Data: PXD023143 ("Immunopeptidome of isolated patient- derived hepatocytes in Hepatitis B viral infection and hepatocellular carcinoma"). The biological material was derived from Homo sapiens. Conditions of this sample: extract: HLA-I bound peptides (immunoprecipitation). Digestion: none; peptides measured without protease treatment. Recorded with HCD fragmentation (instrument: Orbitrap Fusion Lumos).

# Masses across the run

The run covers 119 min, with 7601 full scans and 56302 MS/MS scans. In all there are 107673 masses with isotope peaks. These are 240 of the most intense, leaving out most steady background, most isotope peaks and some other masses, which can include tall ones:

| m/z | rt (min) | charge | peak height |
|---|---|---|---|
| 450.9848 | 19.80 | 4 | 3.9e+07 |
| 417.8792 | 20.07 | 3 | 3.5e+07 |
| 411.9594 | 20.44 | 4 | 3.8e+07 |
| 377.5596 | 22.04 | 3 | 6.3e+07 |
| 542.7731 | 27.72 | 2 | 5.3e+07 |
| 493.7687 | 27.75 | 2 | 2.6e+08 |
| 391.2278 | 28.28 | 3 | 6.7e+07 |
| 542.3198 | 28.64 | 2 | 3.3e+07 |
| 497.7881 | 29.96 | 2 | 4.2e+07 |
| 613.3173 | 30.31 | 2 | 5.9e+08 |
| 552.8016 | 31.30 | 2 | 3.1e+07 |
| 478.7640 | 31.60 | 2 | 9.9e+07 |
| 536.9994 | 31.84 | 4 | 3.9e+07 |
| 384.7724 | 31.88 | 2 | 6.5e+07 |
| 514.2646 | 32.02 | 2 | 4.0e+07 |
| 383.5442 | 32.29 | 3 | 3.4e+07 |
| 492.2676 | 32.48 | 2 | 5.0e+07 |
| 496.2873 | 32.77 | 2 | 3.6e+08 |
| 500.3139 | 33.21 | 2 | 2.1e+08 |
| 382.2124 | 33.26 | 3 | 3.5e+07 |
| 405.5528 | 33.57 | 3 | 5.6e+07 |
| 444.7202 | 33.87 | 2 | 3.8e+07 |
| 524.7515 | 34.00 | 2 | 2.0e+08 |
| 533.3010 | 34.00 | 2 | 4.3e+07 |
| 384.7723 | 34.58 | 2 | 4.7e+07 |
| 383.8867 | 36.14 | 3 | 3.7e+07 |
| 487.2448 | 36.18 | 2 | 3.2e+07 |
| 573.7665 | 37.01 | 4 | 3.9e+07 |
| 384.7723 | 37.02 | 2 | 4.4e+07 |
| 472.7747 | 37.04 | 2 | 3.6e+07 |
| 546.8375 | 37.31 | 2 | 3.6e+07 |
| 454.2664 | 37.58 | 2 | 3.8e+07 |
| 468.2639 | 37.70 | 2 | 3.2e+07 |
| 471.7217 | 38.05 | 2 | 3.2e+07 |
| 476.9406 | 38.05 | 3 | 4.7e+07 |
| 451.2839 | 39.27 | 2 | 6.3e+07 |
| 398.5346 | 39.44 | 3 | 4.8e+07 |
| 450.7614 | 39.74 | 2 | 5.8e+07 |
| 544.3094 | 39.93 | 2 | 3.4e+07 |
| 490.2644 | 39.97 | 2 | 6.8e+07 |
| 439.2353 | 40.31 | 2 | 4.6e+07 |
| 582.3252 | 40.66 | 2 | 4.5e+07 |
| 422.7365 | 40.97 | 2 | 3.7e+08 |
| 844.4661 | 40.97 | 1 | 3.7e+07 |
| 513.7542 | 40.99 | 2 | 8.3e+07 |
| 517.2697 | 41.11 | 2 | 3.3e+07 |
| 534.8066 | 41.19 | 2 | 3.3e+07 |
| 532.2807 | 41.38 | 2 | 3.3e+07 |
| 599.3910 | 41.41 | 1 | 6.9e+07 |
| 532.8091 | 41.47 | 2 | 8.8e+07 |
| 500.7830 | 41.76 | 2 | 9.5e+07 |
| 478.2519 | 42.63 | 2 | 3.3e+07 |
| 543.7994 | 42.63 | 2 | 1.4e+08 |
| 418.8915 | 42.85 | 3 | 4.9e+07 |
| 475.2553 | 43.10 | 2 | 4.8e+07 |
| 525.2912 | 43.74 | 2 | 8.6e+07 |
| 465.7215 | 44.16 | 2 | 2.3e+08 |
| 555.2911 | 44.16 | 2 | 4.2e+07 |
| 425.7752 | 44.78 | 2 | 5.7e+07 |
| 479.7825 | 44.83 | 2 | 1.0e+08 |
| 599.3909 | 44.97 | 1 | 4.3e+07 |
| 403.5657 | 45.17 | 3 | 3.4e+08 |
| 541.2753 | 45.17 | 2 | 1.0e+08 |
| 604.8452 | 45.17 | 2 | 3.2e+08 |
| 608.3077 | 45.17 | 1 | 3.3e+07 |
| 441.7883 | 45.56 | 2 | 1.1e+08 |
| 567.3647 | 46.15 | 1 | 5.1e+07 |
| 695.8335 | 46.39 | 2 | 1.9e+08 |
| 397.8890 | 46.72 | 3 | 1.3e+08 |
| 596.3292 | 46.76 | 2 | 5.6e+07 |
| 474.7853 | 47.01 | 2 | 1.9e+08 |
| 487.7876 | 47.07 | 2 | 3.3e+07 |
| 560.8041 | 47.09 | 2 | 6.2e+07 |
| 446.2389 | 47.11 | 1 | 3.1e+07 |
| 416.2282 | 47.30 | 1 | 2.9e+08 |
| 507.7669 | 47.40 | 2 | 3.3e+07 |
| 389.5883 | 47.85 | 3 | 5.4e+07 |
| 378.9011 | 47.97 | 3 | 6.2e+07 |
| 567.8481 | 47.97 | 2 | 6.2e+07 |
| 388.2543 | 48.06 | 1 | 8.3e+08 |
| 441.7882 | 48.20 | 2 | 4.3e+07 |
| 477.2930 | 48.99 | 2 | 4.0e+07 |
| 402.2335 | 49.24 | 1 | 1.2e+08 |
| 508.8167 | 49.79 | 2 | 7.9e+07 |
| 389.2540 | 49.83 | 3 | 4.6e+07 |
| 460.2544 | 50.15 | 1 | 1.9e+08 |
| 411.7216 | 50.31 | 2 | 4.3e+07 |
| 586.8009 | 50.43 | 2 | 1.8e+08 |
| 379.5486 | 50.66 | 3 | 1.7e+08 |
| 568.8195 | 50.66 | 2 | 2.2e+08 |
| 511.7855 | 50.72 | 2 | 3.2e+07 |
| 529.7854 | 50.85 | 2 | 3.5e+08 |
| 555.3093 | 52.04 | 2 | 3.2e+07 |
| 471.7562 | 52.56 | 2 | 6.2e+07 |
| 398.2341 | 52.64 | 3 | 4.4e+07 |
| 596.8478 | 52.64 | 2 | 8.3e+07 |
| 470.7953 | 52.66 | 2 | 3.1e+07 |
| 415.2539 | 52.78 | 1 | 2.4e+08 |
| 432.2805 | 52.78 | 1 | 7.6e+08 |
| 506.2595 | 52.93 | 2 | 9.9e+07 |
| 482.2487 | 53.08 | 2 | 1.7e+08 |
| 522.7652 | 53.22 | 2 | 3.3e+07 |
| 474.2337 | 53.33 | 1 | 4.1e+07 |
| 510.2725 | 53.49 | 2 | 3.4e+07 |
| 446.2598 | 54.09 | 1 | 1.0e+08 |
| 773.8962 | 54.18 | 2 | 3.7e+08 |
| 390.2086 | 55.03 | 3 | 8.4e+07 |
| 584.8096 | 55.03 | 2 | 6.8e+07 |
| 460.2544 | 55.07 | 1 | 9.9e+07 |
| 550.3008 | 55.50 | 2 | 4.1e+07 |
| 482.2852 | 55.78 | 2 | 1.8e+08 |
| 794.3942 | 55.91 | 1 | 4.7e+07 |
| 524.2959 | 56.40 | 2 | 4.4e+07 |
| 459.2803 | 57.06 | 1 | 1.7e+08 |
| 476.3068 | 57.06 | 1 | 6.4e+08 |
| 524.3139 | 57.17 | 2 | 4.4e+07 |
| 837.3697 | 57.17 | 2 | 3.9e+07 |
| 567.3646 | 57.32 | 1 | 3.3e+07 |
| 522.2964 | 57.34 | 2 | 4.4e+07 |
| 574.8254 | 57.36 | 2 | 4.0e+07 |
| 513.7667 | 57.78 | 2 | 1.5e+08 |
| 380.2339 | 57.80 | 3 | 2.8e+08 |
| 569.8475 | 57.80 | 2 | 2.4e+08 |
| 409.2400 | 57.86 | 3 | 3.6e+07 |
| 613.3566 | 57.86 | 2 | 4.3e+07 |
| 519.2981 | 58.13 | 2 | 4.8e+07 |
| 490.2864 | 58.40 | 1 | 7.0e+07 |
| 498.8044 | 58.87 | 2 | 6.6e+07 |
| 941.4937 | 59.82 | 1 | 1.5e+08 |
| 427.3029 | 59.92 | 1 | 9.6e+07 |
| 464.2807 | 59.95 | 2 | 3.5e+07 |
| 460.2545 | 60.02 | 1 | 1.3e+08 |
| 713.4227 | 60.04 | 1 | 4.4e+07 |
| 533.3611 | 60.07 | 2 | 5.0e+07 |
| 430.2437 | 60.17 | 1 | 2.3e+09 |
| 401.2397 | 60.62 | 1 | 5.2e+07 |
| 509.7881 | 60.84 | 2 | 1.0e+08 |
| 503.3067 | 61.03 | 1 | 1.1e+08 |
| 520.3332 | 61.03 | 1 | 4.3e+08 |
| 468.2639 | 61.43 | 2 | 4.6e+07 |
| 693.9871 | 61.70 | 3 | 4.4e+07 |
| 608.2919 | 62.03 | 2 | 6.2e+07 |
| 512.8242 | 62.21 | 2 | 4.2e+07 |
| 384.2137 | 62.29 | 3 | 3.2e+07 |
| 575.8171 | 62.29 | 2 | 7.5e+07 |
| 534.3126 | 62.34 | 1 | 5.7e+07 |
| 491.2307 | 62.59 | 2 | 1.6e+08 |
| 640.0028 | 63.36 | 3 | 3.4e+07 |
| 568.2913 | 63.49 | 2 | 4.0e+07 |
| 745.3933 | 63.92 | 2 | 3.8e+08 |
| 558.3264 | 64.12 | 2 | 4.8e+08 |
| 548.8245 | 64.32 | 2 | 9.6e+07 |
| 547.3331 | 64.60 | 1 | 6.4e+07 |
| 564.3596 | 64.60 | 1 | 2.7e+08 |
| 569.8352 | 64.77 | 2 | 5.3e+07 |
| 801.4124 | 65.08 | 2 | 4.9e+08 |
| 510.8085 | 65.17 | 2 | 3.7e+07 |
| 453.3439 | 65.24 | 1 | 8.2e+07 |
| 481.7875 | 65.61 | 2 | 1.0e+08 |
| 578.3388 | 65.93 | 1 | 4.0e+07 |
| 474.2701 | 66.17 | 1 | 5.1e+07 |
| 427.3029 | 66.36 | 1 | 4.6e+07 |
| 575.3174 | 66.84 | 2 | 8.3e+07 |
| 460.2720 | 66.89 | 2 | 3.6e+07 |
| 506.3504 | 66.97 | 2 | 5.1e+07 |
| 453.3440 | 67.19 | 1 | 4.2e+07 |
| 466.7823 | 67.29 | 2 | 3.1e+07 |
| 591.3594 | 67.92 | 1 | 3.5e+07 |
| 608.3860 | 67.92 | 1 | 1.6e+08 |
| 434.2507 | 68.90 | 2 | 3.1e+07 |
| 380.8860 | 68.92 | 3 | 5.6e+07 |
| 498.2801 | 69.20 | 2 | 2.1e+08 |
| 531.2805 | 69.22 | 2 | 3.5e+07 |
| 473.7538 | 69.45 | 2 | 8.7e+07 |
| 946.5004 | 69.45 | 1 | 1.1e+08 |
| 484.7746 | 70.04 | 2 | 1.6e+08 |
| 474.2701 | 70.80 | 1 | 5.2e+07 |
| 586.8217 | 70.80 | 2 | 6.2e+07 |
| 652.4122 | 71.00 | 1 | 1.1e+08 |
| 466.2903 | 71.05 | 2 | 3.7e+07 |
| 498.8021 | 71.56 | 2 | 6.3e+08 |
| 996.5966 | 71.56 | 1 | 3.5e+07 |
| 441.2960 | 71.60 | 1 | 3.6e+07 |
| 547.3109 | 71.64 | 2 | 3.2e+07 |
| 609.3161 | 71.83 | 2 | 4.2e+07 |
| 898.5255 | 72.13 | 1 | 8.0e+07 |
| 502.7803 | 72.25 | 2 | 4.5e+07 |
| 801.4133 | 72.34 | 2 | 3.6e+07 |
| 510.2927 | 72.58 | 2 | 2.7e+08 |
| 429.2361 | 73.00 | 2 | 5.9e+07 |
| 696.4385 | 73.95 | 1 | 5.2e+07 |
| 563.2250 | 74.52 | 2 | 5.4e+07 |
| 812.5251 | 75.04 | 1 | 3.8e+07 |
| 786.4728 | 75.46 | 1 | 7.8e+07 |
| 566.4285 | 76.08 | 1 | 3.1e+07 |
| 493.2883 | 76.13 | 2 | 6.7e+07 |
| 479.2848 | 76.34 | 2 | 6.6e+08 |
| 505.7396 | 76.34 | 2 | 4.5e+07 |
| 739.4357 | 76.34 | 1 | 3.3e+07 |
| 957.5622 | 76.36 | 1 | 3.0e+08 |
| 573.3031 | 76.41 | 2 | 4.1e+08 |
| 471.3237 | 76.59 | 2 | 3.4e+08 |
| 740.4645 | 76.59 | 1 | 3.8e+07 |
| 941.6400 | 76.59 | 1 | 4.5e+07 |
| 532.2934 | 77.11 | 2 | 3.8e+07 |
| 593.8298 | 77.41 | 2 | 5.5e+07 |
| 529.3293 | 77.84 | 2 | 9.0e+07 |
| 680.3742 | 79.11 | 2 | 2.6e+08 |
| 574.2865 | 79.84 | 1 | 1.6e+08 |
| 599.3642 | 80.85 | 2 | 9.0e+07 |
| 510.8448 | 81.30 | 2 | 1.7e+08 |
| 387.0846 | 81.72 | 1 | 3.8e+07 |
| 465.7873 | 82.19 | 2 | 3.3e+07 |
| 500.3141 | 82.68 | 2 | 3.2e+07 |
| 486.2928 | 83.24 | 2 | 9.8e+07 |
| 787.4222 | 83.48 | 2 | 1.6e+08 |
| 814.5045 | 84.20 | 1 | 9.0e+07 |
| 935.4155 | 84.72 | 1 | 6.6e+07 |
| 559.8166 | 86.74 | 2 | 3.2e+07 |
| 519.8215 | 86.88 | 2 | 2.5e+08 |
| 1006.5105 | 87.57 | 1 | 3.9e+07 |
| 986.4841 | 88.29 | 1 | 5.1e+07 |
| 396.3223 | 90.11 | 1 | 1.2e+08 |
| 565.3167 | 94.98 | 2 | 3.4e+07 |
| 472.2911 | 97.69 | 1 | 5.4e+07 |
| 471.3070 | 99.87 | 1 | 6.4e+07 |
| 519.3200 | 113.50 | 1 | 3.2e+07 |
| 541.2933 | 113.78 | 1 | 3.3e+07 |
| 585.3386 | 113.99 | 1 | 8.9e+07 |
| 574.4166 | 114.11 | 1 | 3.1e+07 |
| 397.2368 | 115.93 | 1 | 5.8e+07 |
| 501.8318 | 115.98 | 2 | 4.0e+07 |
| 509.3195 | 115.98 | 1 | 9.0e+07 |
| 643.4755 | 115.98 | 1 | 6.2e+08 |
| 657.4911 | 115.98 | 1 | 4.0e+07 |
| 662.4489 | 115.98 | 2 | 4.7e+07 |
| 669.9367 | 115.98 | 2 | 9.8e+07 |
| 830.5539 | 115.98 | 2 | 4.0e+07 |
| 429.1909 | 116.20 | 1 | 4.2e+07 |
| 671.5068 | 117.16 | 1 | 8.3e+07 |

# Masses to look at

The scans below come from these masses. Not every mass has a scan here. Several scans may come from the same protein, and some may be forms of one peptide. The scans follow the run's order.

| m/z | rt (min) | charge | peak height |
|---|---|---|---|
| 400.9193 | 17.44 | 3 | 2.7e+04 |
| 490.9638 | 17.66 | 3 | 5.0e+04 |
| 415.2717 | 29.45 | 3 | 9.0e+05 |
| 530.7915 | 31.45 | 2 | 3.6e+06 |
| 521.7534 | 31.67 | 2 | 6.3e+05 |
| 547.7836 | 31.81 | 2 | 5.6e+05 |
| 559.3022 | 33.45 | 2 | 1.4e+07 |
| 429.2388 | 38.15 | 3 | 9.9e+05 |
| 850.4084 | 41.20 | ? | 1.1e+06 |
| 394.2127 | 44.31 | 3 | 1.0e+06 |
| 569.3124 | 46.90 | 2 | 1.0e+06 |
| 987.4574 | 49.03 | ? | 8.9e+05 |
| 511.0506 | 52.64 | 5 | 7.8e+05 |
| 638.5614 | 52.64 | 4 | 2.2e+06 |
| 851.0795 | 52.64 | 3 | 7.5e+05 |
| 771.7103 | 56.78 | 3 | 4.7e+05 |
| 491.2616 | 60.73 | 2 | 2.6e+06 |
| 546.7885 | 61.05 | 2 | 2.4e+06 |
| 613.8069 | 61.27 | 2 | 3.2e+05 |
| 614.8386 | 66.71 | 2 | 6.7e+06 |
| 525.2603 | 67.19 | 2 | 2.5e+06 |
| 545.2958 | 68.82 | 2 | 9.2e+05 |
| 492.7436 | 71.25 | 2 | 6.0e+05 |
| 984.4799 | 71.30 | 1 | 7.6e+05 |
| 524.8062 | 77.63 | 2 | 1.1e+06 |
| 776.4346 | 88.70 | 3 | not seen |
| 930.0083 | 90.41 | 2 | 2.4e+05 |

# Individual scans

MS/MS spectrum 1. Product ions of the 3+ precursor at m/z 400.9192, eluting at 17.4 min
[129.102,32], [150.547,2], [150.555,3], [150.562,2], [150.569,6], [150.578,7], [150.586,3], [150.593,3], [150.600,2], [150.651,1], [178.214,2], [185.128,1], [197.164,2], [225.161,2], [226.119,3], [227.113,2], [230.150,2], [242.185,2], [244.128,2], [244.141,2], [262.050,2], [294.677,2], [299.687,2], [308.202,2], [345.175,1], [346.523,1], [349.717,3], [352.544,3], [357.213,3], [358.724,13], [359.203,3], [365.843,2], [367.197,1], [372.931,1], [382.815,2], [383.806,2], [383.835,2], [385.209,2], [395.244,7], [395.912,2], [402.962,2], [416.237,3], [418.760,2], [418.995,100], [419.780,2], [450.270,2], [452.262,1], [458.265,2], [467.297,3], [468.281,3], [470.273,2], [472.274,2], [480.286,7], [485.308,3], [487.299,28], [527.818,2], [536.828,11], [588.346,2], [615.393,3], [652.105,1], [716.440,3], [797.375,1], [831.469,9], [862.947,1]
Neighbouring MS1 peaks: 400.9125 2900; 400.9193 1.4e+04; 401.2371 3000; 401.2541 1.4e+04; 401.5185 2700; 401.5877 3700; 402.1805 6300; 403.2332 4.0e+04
Proposed sequence: KLKDTKSRPK
Certainty: 0.99
From: ATP-dependent RNA helicase DDX24 (DDX24, Q9GZR7)
Peaks accounted for:
y4+: 487.299
y5+: 615.393
y5++: 308.202
y6+: 716.440
y6++: 358.724
y7+: 831.469
y7++: 416.237
y8++: 480.286
y9++: 536.828
b2+: 242.185
b4+: 485.308
b9++: 527.818
y1-H2O+: 129.102
y4-NH3+: 470.273
y5-NH3++: 299.687
y6-H2O++: 349.717
b2-NH3+: 225.161
b4-H2O+: 467.297
b4-NH3+: 468.281
p-NH3+++: 395.244
internal KDT: 345.175
internal LKD: 357.213

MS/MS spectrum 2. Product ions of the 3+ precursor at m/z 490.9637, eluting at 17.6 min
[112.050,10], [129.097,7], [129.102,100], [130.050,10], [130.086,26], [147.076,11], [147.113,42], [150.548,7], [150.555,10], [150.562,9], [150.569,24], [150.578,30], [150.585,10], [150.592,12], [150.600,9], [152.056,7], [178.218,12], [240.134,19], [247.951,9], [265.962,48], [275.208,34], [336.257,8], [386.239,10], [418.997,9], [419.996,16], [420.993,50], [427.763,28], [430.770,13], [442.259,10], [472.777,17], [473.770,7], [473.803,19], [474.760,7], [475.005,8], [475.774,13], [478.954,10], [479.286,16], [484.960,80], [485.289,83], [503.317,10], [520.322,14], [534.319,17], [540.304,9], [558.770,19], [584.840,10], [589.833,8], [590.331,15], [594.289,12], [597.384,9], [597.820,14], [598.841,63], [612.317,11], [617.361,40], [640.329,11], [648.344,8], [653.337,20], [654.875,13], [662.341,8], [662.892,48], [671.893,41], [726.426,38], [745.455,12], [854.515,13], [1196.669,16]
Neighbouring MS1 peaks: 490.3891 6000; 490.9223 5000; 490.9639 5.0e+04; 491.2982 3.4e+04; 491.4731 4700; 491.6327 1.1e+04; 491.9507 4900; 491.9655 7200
Proposed sequence: LRKQAEKNVEKK
Certainty: 0.99
From: Large ribosomal subunit protein uL13 (RPL13A, P40429)
Peaks accounted for:
y1+: 147.113
y2+: 275.208
y4+: 503.317
y5+: 617.361
y6+: 745.455
b5+: 597.384
b6+: 726.426
b7+: 854.515
b7++: 427.763
b9++: 534.319
b10+: 1196.669
b10++: 598.841
b11++: 662.892
y1-H2O+: 129.102
y1-NH3+: 130.086
y3-H2O+: 386.239
b8-H2O++: 475.774
b10-H2O++: 589.833
b10-NH3++: 590.331
p-H2O+++: 484.960
p-NH3+++: 485.289

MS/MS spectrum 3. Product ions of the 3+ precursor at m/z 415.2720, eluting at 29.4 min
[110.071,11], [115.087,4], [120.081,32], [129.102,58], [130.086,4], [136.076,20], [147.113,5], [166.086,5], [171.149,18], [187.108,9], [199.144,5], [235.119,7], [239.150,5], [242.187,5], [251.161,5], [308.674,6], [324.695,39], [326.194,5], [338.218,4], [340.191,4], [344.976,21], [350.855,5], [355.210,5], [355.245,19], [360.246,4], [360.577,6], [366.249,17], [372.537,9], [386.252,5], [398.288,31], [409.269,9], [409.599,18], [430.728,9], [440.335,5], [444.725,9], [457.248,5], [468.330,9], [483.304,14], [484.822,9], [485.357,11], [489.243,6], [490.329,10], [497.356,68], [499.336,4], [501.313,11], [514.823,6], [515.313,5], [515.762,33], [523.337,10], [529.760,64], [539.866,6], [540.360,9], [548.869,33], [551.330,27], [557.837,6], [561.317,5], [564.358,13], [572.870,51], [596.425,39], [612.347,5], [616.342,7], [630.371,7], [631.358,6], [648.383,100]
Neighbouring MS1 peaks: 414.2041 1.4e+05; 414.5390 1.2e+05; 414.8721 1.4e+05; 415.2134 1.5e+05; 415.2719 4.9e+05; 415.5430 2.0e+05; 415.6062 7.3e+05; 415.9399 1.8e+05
Proposed sequence: VVRLKPTRKF
Certainty: 0.99
From: Large ribosomal subunit protein uL13 (RPL13A, P40429) (or a close relative)
Peaks accounted for:
y1+: 166.086
y4+: 551.330
y5+: 648.383
y5++: 324.695
y8++: 523.337
y9++: 572.870
b2+: 199.144
b3+: 355.245
b4+: 468.330
b5+: 596.425
b9++: 539.866
y5-H2O+: 630.371
y5-NH3+: 631.358
y8-NH3++: 514.823
y9-NH3++: 564.358
b3-NH3+: 338.218
a2+: 171.149
a4+: 440.335
p-H2O+++: 409.269
p-NH3+++: 409.599
internal LK: 242.187
internal PTR: 355.210
internal TRK: 386.252
internal RLK: 398.288
internal KPTR: 483.304
internal VRLK: 497.356
F immonium: 120.081

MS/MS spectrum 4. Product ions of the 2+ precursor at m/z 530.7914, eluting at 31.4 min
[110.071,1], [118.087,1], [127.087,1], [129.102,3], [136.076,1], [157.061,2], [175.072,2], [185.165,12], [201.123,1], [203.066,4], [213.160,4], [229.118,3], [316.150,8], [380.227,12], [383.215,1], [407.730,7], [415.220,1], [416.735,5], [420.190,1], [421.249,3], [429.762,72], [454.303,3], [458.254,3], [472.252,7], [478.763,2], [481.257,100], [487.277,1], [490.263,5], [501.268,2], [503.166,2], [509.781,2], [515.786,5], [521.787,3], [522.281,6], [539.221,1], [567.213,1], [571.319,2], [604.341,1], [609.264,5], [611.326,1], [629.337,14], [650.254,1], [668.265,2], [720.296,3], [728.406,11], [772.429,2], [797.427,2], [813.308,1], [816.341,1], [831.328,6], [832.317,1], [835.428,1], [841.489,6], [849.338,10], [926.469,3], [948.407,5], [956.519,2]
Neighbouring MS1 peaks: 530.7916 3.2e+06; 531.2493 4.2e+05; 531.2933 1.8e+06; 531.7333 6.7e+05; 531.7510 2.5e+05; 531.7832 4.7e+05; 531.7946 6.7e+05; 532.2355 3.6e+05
Proposed sequence: SDLVRSREV
Certainty: 0.99
From: GTP-binding protein RAD (RRAD, P55042)
Peaks accounted for:
y1+: 118.087
y4+: 490.263
y7++: 429.762
y8++: 487.277
b2+: 203.066
b3+: 316.150
b4+: 415.220
b5+: 571.319
b7++: 407.730
b8++: 472.252
y2-H2O+: 229.118
y5-NH3+: 629.337
y6-NH3+: 728.406
y7-NH3+: 841.489
y7-NH3++: 421.249
y8-NH3+: 956.519
y8-NH3++: 478.763
b7-NH3+: 797.427
b8-NH3+: 926.469
a2+: 175.072
p-H2O++: 521.787
p-NH3++: 522.281
internal LV-CO: 185.165
internal LV: 213.160

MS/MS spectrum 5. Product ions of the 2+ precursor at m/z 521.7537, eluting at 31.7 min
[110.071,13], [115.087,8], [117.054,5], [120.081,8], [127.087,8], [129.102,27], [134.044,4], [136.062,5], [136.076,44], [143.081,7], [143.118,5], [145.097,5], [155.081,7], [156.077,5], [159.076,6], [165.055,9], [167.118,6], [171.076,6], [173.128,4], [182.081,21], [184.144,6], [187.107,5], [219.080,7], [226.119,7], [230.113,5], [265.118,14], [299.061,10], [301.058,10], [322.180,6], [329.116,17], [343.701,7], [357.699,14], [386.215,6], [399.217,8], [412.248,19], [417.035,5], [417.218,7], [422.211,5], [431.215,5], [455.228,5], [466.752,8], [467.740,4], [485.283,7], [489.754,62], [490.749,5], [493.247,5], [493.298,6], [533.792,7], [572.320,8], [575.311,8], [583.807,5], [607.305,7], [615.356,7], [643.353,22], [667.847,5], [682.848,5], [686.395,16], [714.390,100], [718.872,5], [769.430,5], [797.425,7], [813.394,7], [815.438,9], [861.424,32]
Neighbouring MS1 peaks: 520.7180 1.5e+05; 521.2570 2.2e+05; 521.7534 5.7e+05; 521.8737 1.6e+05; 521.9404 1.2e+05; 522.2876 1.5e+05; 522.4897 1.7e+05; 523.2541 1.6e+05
Proposed sequence: TQRVSAAM(ox)Y
Certainty: 0.99
From: Cytoplasmic FMR1-interacting protein 1 (CYFIP1, Q7L576)
Peaks accounted for:
y1+: 182.081
y2+: 329.116
y7+: 813.394
b2+: 230.113
b3+: 386.215
b4+: 485.283
b5+: 572.320
b6+: 643.353
b6++: 322.180
b7+: 714.390
b7++: 357.699
b8+: 861.424
b8++: 431.215
y2-CH4SO+: 265.118
b8-CH4SO+: 797.425
b8-H2O++: 422.211
a6+: 615.356
a7+: 686.395
p-CH4SO++: 489.754
internal AA-CO: 115.087
internal AA: 143.081
internal SA: 159.076
internal VS: 187.107
internal AM(ox): 219.080
Y immonium: 136.076

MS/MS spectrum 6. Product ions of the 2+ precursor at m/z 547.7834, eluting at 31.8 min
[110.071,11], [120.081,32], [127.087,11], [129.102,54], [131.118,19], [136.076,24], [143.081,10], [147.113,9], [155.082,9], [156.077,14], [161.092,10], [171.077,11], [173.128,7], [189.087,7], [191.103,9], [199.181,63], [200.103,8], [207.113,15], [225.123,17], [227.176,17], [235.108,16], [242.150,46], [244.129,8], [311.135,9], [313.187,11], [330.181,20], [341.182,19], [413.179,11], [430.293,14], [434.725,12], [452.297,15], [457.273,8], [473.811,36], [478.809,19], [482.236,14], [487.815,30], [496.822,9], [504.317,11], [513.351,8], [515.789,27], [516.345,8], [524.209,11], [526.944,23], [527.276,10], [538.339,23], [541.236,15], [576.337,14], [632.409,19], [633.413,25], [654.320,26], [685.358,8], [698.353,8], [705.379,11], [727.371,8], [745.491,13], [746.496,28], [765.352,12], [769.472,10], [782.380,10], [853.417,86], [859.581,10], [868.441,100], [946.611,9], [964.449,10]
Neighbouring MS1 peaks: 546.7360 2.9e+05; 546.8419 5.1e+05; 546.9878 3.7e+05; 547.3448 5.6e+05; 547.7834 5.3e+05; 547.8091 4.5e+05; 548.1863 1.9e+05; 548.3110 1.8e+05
Proposed sequence: LQAQIQEQH
Certainty: 0.99
From: Vimentin (VIM, P08670)
Peaks accounted for:
y1+: 156.077
y3+: 413.179
y4+: 541.236
y5+: 654.320
y6+: 782.380
y7+: 853.417
b2+: 242.150
b3+: 313.187
y4-NH3+: 524.209
y6-NH3+: 765.352
y8-NH3+: 964.449
y8-H2O++: 482.236
b2-NH3+: 225.123
H immonium: 110.071

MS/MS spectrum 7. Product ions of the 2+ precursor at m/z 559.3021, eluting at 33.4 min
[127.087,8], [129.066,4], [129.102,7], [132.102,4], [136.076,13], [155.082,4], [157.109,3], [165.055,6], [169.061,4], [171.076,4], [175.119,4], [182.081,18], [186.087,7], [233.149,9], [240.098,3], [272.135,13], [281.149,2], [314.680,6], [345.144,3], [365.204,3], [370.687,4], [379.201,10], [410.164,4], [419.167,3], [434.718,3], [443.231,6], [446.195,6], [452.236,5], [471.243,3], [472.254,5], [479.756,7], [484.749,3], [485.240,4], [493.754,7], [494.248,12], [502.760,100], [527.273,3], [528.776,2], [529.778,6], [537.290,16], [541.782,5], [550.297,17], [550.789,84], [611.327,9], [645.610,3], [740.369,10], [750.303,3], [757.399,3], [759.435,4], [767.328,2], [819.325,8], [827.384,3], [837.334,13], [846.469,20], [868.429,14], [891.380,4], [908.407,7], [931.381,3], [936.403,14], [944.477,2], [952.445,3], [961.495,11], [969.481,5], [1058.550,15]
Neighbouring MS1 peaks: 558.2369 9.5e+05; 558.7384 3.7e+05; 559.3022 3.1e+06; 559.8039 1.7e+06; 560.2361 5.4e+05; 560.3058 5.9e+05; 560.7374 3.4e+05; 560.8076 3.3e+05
Proposed sequence: RDSLREQTL
Certainty: 0.99
From: IQ motif and SEC7 domain-containing protein 1 (IQSEC1, Q6DN90)
Peaks accounted for:
y1+: 132.102
y2+: 233.149
y6+: 759.435
y7+: 846.469
y8+: 961.495
b2+: 272.135
b4+: 472.254
b5++: 314.680
b6+: 757.399
b6++: 379.201
b7++: 443.231
b8++: 493.754
y8-NH3+: 944.477
b5-NH3+: 611.327
b6-NH3+: 740.369
b6-NH3++: 370.687
b7-NH3+: 868.429
b7-NH3++: 434.718
b8-NH3+: 969.481
b8-H2O++: 484.749
b8-NH3++: 485.240
p-H2O++: 550.297
p-NH3++: 550.789

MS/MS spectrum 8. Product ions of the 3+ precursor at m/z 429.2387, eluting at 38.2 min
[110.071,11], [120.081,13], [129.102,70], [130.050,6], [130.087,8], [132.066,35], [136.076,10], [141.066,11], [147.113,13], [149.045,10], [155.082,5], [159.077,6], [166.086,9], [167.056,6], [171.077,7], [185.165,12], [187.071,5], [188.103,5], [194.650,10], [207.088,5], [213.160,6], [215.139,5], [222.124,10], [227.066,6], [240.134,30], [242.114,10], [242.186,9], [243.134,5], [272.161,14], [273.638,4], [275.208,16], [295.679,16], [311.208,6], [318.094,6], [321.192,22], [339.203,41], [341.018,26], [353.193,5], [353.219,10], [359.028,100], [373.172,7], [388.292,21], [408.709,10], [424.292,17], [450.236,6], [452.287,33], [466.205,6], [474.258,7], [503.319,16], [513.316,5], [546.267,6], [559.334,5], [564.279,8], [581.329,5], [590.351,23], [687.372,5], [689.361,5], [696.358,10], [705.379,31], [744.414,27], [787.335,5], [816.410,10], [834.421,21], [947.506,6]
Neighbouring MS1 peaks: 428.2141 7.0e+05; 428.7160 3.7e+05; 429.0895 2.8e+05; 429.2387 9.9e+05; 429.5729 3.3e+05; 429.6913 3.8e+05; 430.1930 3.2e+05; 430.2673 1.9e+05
Proposed sequence: (pyro)-QKVLEDSDLKK
Certainty: 0.99
From: Endoplasmic reticulum chaperone BiP (HSPA5, P11021)
Peaks accounted for:
y1+: 147.113
y2+: 275.208
y3+: 388.292
y3++: 194.650
y4+: 503.319
y5+: 590.351
y5++: 295.679
y6+: 705.379
y6++: 353.193
y7+: 834.421
y8+: 947.506
y8++: 474.258
b2+: 240.134
b3+: 339.203
b4+: 452.287
b5+: 581.329
b6+: 696.358
y1-H2O+: 129.102
y1-NH3+: 130.087
y6-H2O+: 687.372
y7-H2O+: 816.410
y7-H2O++: 408.709
b2-H2O+: 222.124
b3-H2O+: 321.192
a3+: 311.208
a4+: 424.292
internal VL-CO: 185.165
internal VL: 213.160
internal LE-CO: 215.139
internal LK: 242.186
internal LE: 243.134
internal DSD: 318.094

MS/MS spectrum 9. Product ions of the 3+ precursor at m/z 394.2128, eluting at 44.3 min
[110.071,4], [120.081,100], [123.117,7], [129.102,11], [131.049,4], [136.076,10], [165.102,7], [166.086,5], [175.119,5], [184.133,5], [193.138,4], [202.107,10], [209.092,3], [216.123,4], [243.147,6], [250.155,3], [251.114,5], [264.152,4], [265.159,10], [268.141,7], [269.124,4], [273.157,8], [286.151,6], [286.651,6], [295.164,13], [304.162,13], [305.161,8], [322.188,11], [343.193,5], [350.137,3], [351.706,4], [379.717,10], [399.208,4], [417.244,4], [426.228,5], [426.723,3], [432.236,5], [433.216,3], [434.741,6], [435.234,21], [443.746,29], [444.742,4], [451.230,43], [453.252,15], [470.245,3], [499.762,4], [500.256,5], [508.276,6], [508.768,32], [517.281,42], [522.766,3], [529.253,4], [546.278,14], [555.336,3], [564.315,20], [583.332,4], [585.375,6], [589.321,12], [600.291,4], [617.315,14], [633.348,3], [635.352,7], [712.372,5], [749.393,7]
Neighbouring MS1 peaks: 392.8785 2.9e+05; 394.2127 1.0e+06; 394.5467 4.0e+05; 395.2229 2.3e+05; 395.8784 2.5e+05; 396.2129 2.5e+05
Proposed sequence: FQRNAIERF
Certainty: 0.99
From: Cytoplasmic FMR1-interacting protein 1 (CYFIP1, Q7L576)
Peaks accounted for:
y1+: 166.086
y2+: 322.188
y3+: 451.230
y4+: 564.315
y5+: 635.352
y6+: 749.393
y7++: 453.252
y8++: 517.281
b3+: 432.236
b4+: 546.278
b5+: 617.315
b8++: 508.276
y2-NH3+: 305.161
y3-H2O+: 433.216
y7-NH3++: 444.742
y8-NH3++: 508.768
b4-NH3+: 529.253
b5-NH3+: 600.291
b8-NH3++: 499.762
a5+: 589.321
internal ER-H2O: 268.141
internal ER: 286.151
internal QRN: 399.208
internal QRNA: 470.245
F immonium: 120.081

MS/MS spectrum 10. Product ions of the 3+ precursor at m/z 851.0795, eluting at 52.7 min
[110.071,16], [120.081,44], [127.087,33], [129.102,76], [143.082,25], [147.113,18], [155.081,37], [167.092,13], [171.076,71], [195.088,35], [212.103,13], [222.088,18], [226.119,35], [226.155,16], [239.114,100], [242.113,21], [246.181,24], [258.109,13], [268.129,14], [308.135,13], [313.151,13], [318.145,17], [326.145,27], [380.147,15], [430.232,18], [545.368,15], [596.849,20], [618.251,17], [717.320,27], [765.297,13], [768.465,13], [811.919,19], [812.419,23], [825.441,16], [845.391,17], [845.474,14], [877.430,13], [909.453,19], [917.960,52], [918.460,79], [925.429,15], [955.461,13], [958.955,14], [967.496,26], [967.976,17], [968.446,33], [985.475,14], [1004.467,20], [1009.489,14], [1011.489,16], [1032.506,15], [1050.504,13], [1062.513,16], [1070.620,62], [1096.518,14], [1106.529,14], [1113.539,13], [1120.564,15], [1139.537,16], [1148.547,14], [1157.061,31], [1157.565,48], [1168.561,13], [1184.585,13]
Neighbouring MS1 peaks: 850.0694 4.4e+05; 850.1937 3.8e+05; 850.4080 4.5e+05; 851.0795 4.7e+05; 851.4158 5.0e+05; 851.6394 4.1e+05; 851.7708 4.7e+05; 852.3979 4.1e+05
Proposed sequence: THSYEVPDHDNWPKGAGDLSVVK
Certainty: 0.90
From: Peroxisomal trans-2-enoyl-CoA reductase (PECR, Q9BY49)
Peaks accounted for:
y1+: 147.113
y2+: 246.181
y5+: 545.368
y9+: 845.474
y11+: 1070.620
y15++: 811.919
y17++: 917.960
y18++: 967.496
y20++: 1113.539
y21++: 1157.061
b2+: 239.114
b3+: 326.145
b5+: 618.251
b6+: 717.320
y1-H2O+: 129.102
y17-NH3++: 909.453
y21-NH3++: 1148.547
b3-H2O+: 308.135
internal SYE: 380.147
internal PDHDNW: 765.297
H immonium: 110.071
y15++ 13C: 812.419
y17++ 13C: 918.460
y21++ 13C: 1157.565

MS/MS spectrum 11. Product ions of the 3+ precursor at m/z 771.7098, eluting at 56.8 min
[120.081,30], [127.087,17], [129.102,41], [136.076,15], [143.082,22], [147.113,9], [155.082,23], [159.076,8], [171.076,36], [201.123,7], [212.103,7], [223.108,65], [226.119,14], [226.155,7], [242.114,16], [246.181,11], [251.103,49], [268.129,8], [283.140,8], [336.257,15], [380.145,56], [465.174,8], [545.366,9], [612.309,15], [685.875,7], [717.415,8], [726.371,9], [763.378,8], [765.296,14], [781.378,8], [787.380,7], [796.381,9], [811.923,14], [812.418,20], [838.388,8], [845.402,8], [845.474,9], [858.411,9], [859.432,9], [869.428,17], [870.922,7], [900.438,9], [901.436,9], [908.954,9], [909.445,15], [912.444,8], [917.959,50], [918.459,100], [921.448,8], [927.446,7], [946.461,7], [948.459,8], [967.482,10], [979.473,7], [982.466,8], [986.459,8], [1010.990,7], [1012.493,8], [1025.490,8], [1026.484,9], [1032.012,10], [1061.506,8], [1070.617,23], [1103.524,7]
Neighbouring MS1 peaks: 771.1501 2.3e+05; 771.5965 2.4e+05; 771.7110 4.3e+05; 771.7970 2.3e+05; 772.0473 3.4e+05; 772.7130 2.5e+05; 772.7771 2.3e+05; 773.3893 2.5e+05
Against scan 10, this peptide measures about 238.11 Da lighter. The peaks in common include that scan's y1+, y2+, y5+, y9+, y11+, y15++, y17++ and y18++. Shifted by that mass: that scan's b5+ to 380.145 (b3+ here).
Proposed sequence: SYEVPDHDNWPKGAGDLSVVK
Certainty: 0.99
From: Peroxisomal trans-2-enoyl-CoA reductase (PECR, Q9BY49)
Peaks accounted for:
y1+: 147.113
y2+: 246.181
y5+: 545.366
y7+: 717.415
y9+: 845.474
y11+: 1070.617
y13++: 685.875
y15++: 811.923
y16++: 869.428
y17++: 917.959
y18++: 967.482
y19++: 1032.012
b2+: 251.103
b3+: 380.145
y1-H2O+: 129.102
y17-H2O++: 908.954
y17-NH3++: 909.445
a2+: 223.108
internal PDHD: 465.174
internal PDHDNW: 765.296
Y immonium: 136.076
y15++ 13C: 812.418
y17++ 13C: 918.459

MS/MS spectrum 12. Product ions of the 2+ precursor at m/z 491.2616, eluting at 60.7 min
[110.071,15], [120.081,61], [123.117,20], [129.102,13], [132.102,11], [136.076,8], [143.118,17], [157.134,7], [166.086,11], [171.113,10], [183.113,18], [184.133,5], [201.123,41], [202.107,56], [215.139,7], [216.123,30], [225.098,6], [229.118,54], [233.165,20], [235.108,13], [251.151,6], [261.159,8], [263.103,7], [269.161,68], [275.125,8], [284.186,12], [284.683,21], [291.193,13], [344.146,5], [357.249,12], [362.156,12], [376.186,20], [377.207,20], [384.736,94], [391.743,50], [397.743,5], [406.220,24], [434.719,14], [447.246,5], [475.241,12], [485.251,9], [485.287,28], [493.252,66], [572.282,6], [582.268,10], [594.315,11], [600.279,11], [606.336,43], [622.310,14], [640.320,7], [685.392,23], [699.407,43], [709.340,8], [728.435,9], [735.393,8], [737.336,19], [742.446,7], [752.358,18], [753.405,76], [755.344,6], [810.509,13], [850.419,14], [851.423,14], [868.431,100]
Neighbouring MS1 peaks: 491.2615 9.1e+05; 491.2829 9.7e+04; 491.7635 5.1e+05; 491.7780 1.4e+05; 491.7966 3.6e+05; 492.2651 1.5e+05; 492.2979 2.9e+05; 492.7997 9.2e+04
Proposed sequence: IDFLSHHL
Certainty: 0.99
From: Insulin receptor substrate 2 (IRS2, Q9Y4H2)
Peaks accounted for:
y1+: 132.102
y2+: 269.161
y3+: 406.220
y4+: 493.252
y5+: 606.336
y6+: 753.405
y6++: 377.207
y7+: 868.431
y7++: 434.719
b2+: 229.118
b3+: 376.186
b7+: 850.419
y2-H2O+: 251.151
y4-H2O+: 475.241
y6-H2O+: 735.393
a2+: 201.123
internal SH: 225.098
internal FL-CO: 233.165
internal DF-CO: 235.108
internal FL: 261.159
internal DF: 263.103
internal HH: 275.125
internal SHH-H2O: 344.146
internal SHH: 362.156
internal FLSH: 485.251
H immonium: 110.071
F immonium: 120.081
b7+ 13C: 851.423

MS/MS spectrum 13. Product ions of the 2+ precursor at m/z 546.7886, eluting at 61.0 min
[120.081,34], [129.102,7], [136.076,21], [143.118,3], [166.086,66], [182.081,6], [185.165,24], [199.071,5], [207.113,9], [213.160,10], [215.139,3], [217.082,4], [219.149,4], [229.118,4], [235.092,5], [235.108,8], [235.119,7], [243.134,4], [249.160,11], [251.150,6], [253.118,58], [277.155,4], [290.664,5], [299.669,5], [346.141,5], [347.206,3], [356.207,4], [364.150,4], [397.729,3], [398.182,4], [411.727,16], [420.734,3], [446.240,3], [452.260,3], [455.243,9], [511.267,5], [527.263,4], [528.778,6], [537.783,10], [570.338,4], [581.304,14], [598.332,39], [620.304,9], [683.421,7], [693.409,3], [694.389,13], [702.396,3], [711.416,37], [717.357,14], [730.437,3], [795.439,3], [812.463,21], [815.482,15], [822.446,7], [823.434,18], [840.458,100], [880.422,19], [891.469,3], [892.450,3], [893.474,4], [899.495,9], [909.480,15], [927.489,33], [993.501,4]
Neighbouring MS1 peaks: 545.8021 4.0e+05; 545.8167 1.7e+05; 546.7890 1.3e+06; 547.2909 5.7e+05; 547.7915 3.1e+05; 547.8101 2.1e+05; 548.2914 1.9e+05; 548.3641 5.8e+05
Proposed sequence: QARIEIESF
Certainty: 0.99
From: Endoplasmic reticulum chaperone BiP (HSPA5, P11021)
Peaks accounted for:
y1+: 166.086
y2+: 253.118
y7+: 893.474
b3+: 356.207
b5+: 598.332
b5++: 299.669
b6+: 711.416
b7+: 840.458
b7++: 420.734
b8+: 927.489
y2-H2O+: 235.108
y3-H2O+: 364.150
b4-NH3+: 452.260
b5-NH3+: 581.304
b5-H2O++: 290.664
b6-H2O+: 693.409
b6-NH3+: 694.389
b6-H2O++: 347.206
b7-H2O+: 822.446
b7-NH3+: 823.434
b7-H2O++: 411.727
b8-H2O+: 909.480
b8-H2O++: 455.243
a5+: 570.338
a6+: 683.421
a7+: 812.463
a8+: 899.495
p-H2O++: 537.783
internal ES-H2O: 199.071
internal IE-CO: 215.139
internal ES: 217.082
internal IE: 243.134
F immonium: 120.081

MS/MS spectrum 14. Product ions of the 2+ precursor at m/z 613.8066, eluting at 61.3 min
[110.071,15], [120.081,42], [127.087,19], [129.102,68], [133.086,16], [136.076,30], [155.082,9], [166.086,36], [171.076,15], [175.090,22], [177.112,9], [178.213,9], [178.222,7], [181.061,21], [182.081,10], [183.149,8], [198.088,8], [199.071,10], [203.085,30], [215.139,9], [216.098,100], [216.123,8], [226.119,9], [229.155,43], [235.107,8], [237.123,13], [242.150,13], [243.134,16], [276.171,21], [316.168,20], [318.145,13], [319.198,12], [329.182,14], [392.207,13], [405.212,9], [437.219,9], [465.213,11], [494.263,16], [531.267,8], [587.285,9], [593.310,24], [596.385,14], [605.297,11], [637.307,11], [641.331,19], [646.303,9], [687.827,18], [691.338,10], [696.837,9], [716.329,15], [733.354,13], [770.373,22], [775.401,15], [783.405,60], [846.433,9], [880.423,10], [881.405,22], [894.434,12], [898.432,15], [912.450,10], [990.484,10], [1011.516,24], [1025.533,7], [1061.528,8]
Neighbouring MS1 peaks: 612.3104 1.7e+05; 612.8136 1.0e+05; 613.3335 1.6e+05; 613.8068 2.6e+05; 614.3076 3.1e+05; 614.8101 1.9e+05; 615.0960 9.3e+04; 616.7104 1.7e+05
Proposed sequence: SQIQEFKEAF
Certainty: 0.99
From: Myosin regulatory light chain 12A (MYL12A, P19105) (or a close relative)
Peaks accounted for:
y1+: 166.086
y2+: 237.123
y4+: 494.263
y5+: 641.331
y6+: 770.373
y7+: 898.432
y8+: 1011.516
b2+: 216.098
b3+: 329.182
b6+: 733.354
b8+: 990.484
b9+: 1061.528
b9++: 531.267
y7-H2O+: 880.423
y7-NH3+: 881.405
b2-H2O+: 198.088
b2-NH3+: 199.071
b6-NH3+: 716.329
p-NH3++: 605.297
internal EFK: 405.212
F immonium: 120.081

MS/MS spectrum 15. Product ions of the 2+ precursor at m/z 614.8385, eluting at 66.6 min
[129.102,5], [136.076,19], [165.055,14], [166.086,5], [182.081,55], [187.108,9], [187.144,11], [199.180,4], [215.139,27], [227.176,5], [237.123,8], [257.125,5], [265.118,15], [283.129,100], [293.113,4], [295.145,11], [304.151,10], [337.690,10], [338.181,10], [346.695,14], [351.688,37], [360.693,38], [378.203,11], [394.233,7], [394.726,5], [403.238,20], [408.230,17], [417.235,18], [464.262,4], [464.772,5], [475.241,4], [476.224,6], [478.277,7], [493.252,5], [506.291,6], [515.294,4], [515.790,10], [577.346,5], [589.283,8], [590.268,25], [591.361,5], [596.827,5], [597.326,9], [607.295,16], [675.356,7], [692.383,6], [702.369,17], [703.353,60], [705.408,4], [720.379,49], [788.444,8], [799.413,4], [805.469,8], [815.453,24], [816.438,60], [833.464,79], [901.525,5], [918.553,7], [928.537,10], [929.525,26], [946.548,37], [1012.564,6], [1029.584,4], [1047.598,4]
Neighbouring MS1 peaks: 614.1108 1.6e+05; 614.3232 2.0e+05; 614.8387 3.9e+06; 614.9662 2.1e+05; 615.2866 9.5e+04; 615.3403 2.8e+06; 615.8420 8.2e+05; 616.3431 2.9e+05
Proposed sequence: QQVHNLLLTY
Certainty: 0.99
From: ADP-ribosylation factor-like protein 6-interacting protein 1 (ARL6IP1, Q15041)
Peaks accounted for:
y1+: 182.081
y2+: 283.129
b2+: 257.125
b4+: 493.252
b5+: 607.295
b5++: 304.151
b6+: 720.379
b6++: 360.693
b7+: 833.464
b7++: 417.235
b8+: 946.548
b9+: 1047.598
y2-H2O+: 265.118
y3-H2O+: 378.203
b3-H2O+: 338.181
b4-H2O+: 475.241
b4-NH3+: 476.224
b5-H2O+: 589.283
b5-NH3+: 590.268
b5-H2O++: 295.145
b6-H2O+: 702.369
b6-NH3+: 703.353
b6-H2O++: 351.688
b7-H2O+: 815.453
b7-NH3+: 816.438
b7-H2O++: 408.230
b8-H2O+: 928.537
b8-NH3+: 929.525
b8-H2O++: 464.772
b9-H2O+: 1029.584
b9-H2O++: 515.294
b9-NH3++: 515.790
a6+: 692.383
a7+: 805.469
a8+: 918.553
internal LT-CO: 187.144
internal LL-CO: 199.180
internal LT: 215.139
internal LL: 227.176
internal VHNL: 464.262
internal HNLL: 478.277
Y immonium: 136.076

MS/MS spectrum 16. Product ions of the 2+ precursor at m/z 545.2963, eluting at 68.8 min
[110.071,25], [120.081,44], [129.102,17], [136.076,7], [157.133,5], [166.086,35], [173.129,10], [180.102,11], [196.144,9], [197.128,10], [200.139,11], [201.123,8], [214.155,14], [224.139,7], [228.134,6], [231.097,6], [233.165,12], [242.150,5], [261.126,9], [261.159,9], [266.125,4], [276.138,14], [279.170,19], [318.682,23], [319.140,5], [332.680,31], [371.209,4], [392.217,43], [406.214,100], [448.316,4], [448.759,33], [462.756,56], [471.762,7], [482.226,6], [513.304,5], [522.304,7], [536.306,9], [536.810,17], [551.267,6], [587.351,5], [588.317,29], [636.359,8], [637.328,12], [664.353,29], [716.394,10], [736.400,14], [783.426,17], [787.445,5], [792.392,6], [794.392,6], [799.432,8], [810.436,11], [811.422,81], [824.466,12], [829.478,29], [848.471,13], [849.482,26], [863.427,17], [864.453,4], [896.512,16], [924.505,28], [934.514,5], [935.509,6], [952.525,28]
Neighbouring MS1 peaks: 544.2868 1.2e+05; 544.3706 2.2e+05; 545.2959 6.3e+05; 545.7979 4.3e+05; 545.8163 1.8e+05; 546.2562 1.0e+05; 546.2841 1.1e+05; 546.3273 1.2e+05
Proposed sequence: HQREIFLF
Certainty: 0.99
From: IQ motif and SEC7 domain-containing protein 1 (IQSEC1, Q6DN90)
Peaks accounted for:
y1+: 166.086
y2+: 279.170
y6+: 824.466
y7+: 952.525
b2+: 266.125
b4+: 551.267
b4++: 276.138
b5+: 664.353
b5++: 332.680
b6+: 811.422
b6++: 406.214
b7+: 924.505
b7++: 462.756
y2-H2O+: 261.159
y7-H2O+: 934.514
b6-NH3+: 794.392
a5+: 636.359
a6+: 783.426
a7+: 896.512
H immonium: 110.071
F immonium: 120.081

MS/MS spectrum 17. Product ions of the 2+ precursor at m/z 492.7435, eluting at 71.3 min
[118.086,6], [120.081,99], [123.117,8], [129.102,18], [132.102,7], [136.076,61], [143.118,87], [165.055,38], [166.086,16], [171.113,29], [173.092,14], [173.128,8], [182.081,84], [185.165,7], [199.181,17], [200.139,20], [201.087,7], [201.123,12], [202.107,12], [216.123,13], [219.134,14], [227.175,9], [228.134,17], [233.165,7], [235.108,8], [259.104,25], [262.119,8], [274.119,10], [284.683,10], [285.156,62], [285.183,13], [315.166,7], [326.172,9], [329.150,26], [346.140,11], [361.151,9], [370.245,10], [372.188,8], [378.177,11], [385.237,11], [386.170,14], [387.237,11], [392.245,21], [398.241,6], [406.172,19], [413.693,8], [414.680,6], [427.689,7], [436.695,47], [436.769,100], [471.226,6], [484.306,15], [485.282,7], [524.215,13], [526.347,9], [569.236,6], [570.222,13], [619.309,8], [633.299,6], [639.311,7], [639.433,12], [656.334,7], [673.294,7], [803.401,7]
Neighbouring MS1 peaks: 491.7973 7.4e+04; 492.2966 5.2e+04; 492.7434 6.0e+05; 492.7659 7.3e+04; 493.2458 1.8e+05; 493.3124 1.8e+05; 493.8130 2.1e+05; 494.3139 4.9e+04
Proposed sequence: GINISGNFY
Certainty: 0.99
From: Large ribosomal subunit protein uL13 (RPL13A, P40429)
Peaks accounted for:
y1+: 182.081
y2+: 329.150
b2+: 171.113
b3+: 285.156
b4+: 398.241
b7+: 656.334
b8+: 803.401
y5-H2O+: 569.236
y5-NH3+: 570.222
b7-NH3+: 639.311
a2+: 143.118
a4+: 370.245
internal IS-CO: 173.128
internal IN-CO: 200.139
internal IS: 201.123
internal IN: 228.134
internal SGN: 259.104
internal NF: 262.119
internal NIS: 315.166
internal NISG: 372.188
internal SGNF: 406.172
F immonium: 120.081
Y immonium: 136.076

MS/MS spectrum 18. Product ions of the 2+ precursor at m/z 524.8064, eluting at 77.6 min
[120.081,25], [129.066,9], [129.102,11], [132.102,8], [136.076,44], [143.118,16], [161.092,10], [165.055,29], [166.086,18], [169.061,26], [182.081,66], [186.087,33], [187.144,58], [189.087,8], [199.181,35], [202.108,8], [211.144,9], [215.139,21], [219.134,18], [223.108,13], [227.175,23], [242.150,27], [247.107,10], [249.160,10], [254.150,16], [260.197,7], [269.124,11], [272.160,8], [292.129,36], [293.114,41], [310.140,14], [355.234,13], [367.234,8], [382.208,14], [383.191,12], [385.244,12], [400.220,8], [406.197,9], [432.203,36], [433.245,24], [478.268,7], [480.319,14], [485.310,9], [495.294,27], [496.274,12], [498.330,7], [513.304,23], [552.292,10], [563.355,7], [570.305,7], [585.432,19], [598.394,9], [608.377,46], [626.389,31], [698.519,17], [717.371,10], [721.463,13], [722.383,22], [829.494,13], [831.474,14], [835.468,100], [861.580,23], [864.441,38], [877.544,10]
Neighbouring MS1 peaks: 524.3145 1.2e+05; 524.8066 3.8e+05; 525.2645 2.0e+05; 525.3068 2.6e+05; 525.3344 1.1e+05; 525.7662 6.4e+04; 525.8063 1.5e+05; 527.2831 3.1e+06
Proposed sequence: LLQGTILQY
Certainty: 0.99
From: Cytoplasmic FMR1-interacting protein 1 (CYFIP1, Q7L576) (or a close relative)
Peaks accounted for:
y1+: 182.081
y2+: 310.140
b2+: 227.175
b3+: 355.234
b5+: 513.304
b6+: 626.389
y2-H2O+: 292.129
y2-NH3+: 293.114
y3-NH3+: 406.197
b5-H2O+: 495.294
b5-NH3+: 496.274
b6-H2O+: 608.377
b7-H2O+: 721.463
a2+: 199.181
a5+: 485.310
a6+: 598.394
internal GTI-H2O: 254.150
internal GTI: 272.160
internal GTIL: 385.244
internal LQGT: 400.220
Y immonium: 136.076
Probably mixed in: GQFFHPIGF, 2+, precursor 525.26. Ions: y1+ 166.086, b2+ 186.087, y2+ 223.108, y4+ 433.245, y5+ 570.305, y6+ 717.371, y7+ 864.441

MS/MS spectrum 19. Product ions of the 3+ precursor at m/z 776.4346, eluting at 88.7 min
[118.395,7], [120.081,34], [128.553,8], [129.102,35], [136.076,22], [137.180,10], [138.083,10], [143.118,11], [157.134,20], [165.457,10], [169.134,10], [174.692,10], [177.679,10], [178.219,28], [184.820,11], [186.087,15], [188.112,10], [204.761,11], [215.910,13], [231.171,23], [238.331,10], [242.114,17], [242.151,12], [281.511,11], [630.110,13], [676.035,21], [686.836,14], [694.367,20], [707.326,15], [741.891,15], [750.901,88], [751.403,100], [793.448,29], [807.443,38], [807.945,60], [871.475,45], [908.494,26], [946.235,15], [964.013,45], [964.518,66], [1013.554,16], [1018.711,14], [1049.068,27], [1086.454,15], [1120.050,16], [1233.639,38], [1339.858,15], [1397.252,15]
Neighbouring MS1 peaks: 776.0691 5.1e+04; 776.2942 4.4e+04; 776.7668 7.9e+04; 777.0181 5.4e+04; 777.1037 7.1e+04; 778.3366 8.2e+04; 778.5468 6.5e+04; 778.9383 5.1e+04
Proposed sequence: (ac)-ASWAKGRSYLAPGLLQGQVAIV
Certainty: 0.90
From: Peroxisomal trans-2-enoyl-CoA reductase (PECR, Q9BY49)
Peaks accounted for:
y2+: 231.171
b11+: 1233.639
b13++: 694.367
b14++: 750.901
b15++: 807.443
b16++: 871.475
b18++: 964.013
b19++: 1013.554
b20++: 1049.068
b14-H2O++: 741.891
Y immonium: 136.076
b14++ 13C: 751.403
b15++ 13C: 807.945
b18++ 13C: 964.518

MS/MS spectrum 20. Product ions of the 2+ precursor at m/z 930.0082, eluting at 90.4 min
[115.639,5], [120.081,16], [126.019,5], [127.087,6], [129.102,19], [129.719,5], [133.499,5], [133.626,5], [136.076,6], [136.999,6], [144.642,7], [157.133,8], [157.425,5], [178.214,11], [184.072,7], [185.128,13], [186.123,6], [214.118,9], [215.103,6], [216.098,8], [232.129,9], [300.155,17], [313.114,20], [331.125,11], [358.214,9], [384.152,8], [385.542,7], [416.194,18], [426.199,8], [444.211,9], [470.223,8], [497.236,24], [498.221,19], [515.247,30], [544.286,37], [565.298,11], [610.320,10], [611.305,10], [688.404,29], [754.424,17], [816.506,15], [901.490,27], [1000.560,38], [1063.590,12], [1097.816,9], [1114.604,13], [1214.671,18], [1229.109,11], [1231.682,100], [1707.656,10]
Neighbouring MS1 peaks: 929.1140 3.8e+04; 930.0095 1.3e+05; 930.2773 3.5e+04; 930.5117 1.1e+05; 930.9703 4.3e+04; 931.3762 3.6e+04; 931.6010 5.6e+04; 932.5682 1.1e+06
Proposed sequence: no reliable match

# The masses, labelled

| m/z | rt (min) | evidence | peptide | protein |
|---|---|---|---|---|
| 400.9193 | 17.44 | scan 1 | KLKDTKSRPK | DDX24 |
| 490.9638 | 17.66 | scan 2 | LRKQAEKNVEKK | RPL13A |
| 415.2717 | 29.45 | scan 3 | VVRLKPTRKF | RPL13A (or a close relative) |
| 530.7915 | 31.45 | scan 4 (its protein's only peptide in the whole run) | SDLVRSREV | RRAD (rests on one peptide) |
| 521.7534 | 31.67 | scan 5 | TQRVSAAM(ox)Y | CYFIP1 |
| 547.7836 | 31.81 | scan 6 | LQAQIQEQH | VIM |
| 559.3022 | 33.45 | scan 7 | RDSLREQTL | IQSEC1 |
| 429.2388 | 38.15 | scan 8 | (pyro)-QKVLEDSDLKK | HSPA5 |
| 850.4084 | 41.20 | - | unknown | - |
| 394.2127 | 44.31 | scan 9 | FQRNAIERF | CYFIP1 |
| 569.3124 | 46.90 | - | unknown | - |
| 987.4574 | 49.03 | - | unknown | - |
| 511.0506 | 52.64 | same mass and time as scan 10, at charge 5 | THSYEVPDHDNWPKGAGDLSVVK | PECR |
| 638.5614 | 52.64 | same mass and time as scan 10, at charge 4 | THSYEVPDHDNWPKGAGDLSVVK | PECR |
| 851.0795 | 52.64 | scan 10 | THSYEVPDHDNWPKGAGDLSVVK | PECR |
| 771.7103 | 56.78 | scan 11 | SYEVPDHDNWPKGAGDLSVVK | PECR |
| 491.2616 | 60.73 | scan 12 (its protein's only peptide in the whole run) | IDFLSHHL | IRS2 (rests on one peptide) |
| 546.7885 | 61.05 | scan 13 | QARIEIESF | HSPA5 |
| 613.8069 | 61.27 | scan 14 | SQIQEFKEAF | MYL12A (or a close relative) |
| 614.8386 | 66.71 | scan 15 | QQVHNLLLTY | ARL6IP1 |
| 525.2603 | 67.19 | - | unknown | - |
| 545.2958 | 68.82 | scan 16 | HQREIFLF | IQSEC1 |
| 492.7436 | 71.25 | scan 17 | GINISGNFY | RPL13A |
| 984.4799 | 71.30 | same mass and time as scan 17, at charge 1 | GINISGNFY | RPL13A |
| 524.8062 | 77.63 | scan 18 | LLQGTILQY | CYFIP1 (or a close relative) |
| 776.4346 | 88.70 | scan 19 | (ac)-ASWAKGRSYLAPGLLQGQVAIV | PECR |
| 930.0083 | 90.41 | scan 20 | unknown | - |

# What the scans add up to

- Scans 2, 3 and 17: 3 peptides of Large ribosomal subunit protein uL13 (RPL13A, P40429). These scans cover residues 40-48, 126-135 and 177-188 of its 203 residues. 1 of the peptides could also come from a close relative.
- Scans 5, 9 and 18: 3 peptides of Cytoplasmic FMR1-interacting protein 1 (CYFIP1, Q7L576). These scans cover residues 128-136, 769-777 and 940-948 of its 1253 residues. 1 of the peptides could also come from a close relative.
- Scans 7 and 16: 2 peptides of IQ motif and SEC7 domain-containing protein 1 (IQSEC1, Q6DN90). These scans cover residues 492-500 and 774-781 of its 963 residues.
- Scans 8 and 13: 2 peptides of Endoplasmic reticulum chaperone BiP (HSPA5, P11021). These scans cover residues 304-312 and 343-353 of its 654 residues.
- Scans 10, 11 and 19: 3 peptides of Peroxisomal trans-2-enoyl-CoA reductase (PECR, Q9BY49). These scans cover residues 2-23 and 269-291 of its 303 residues.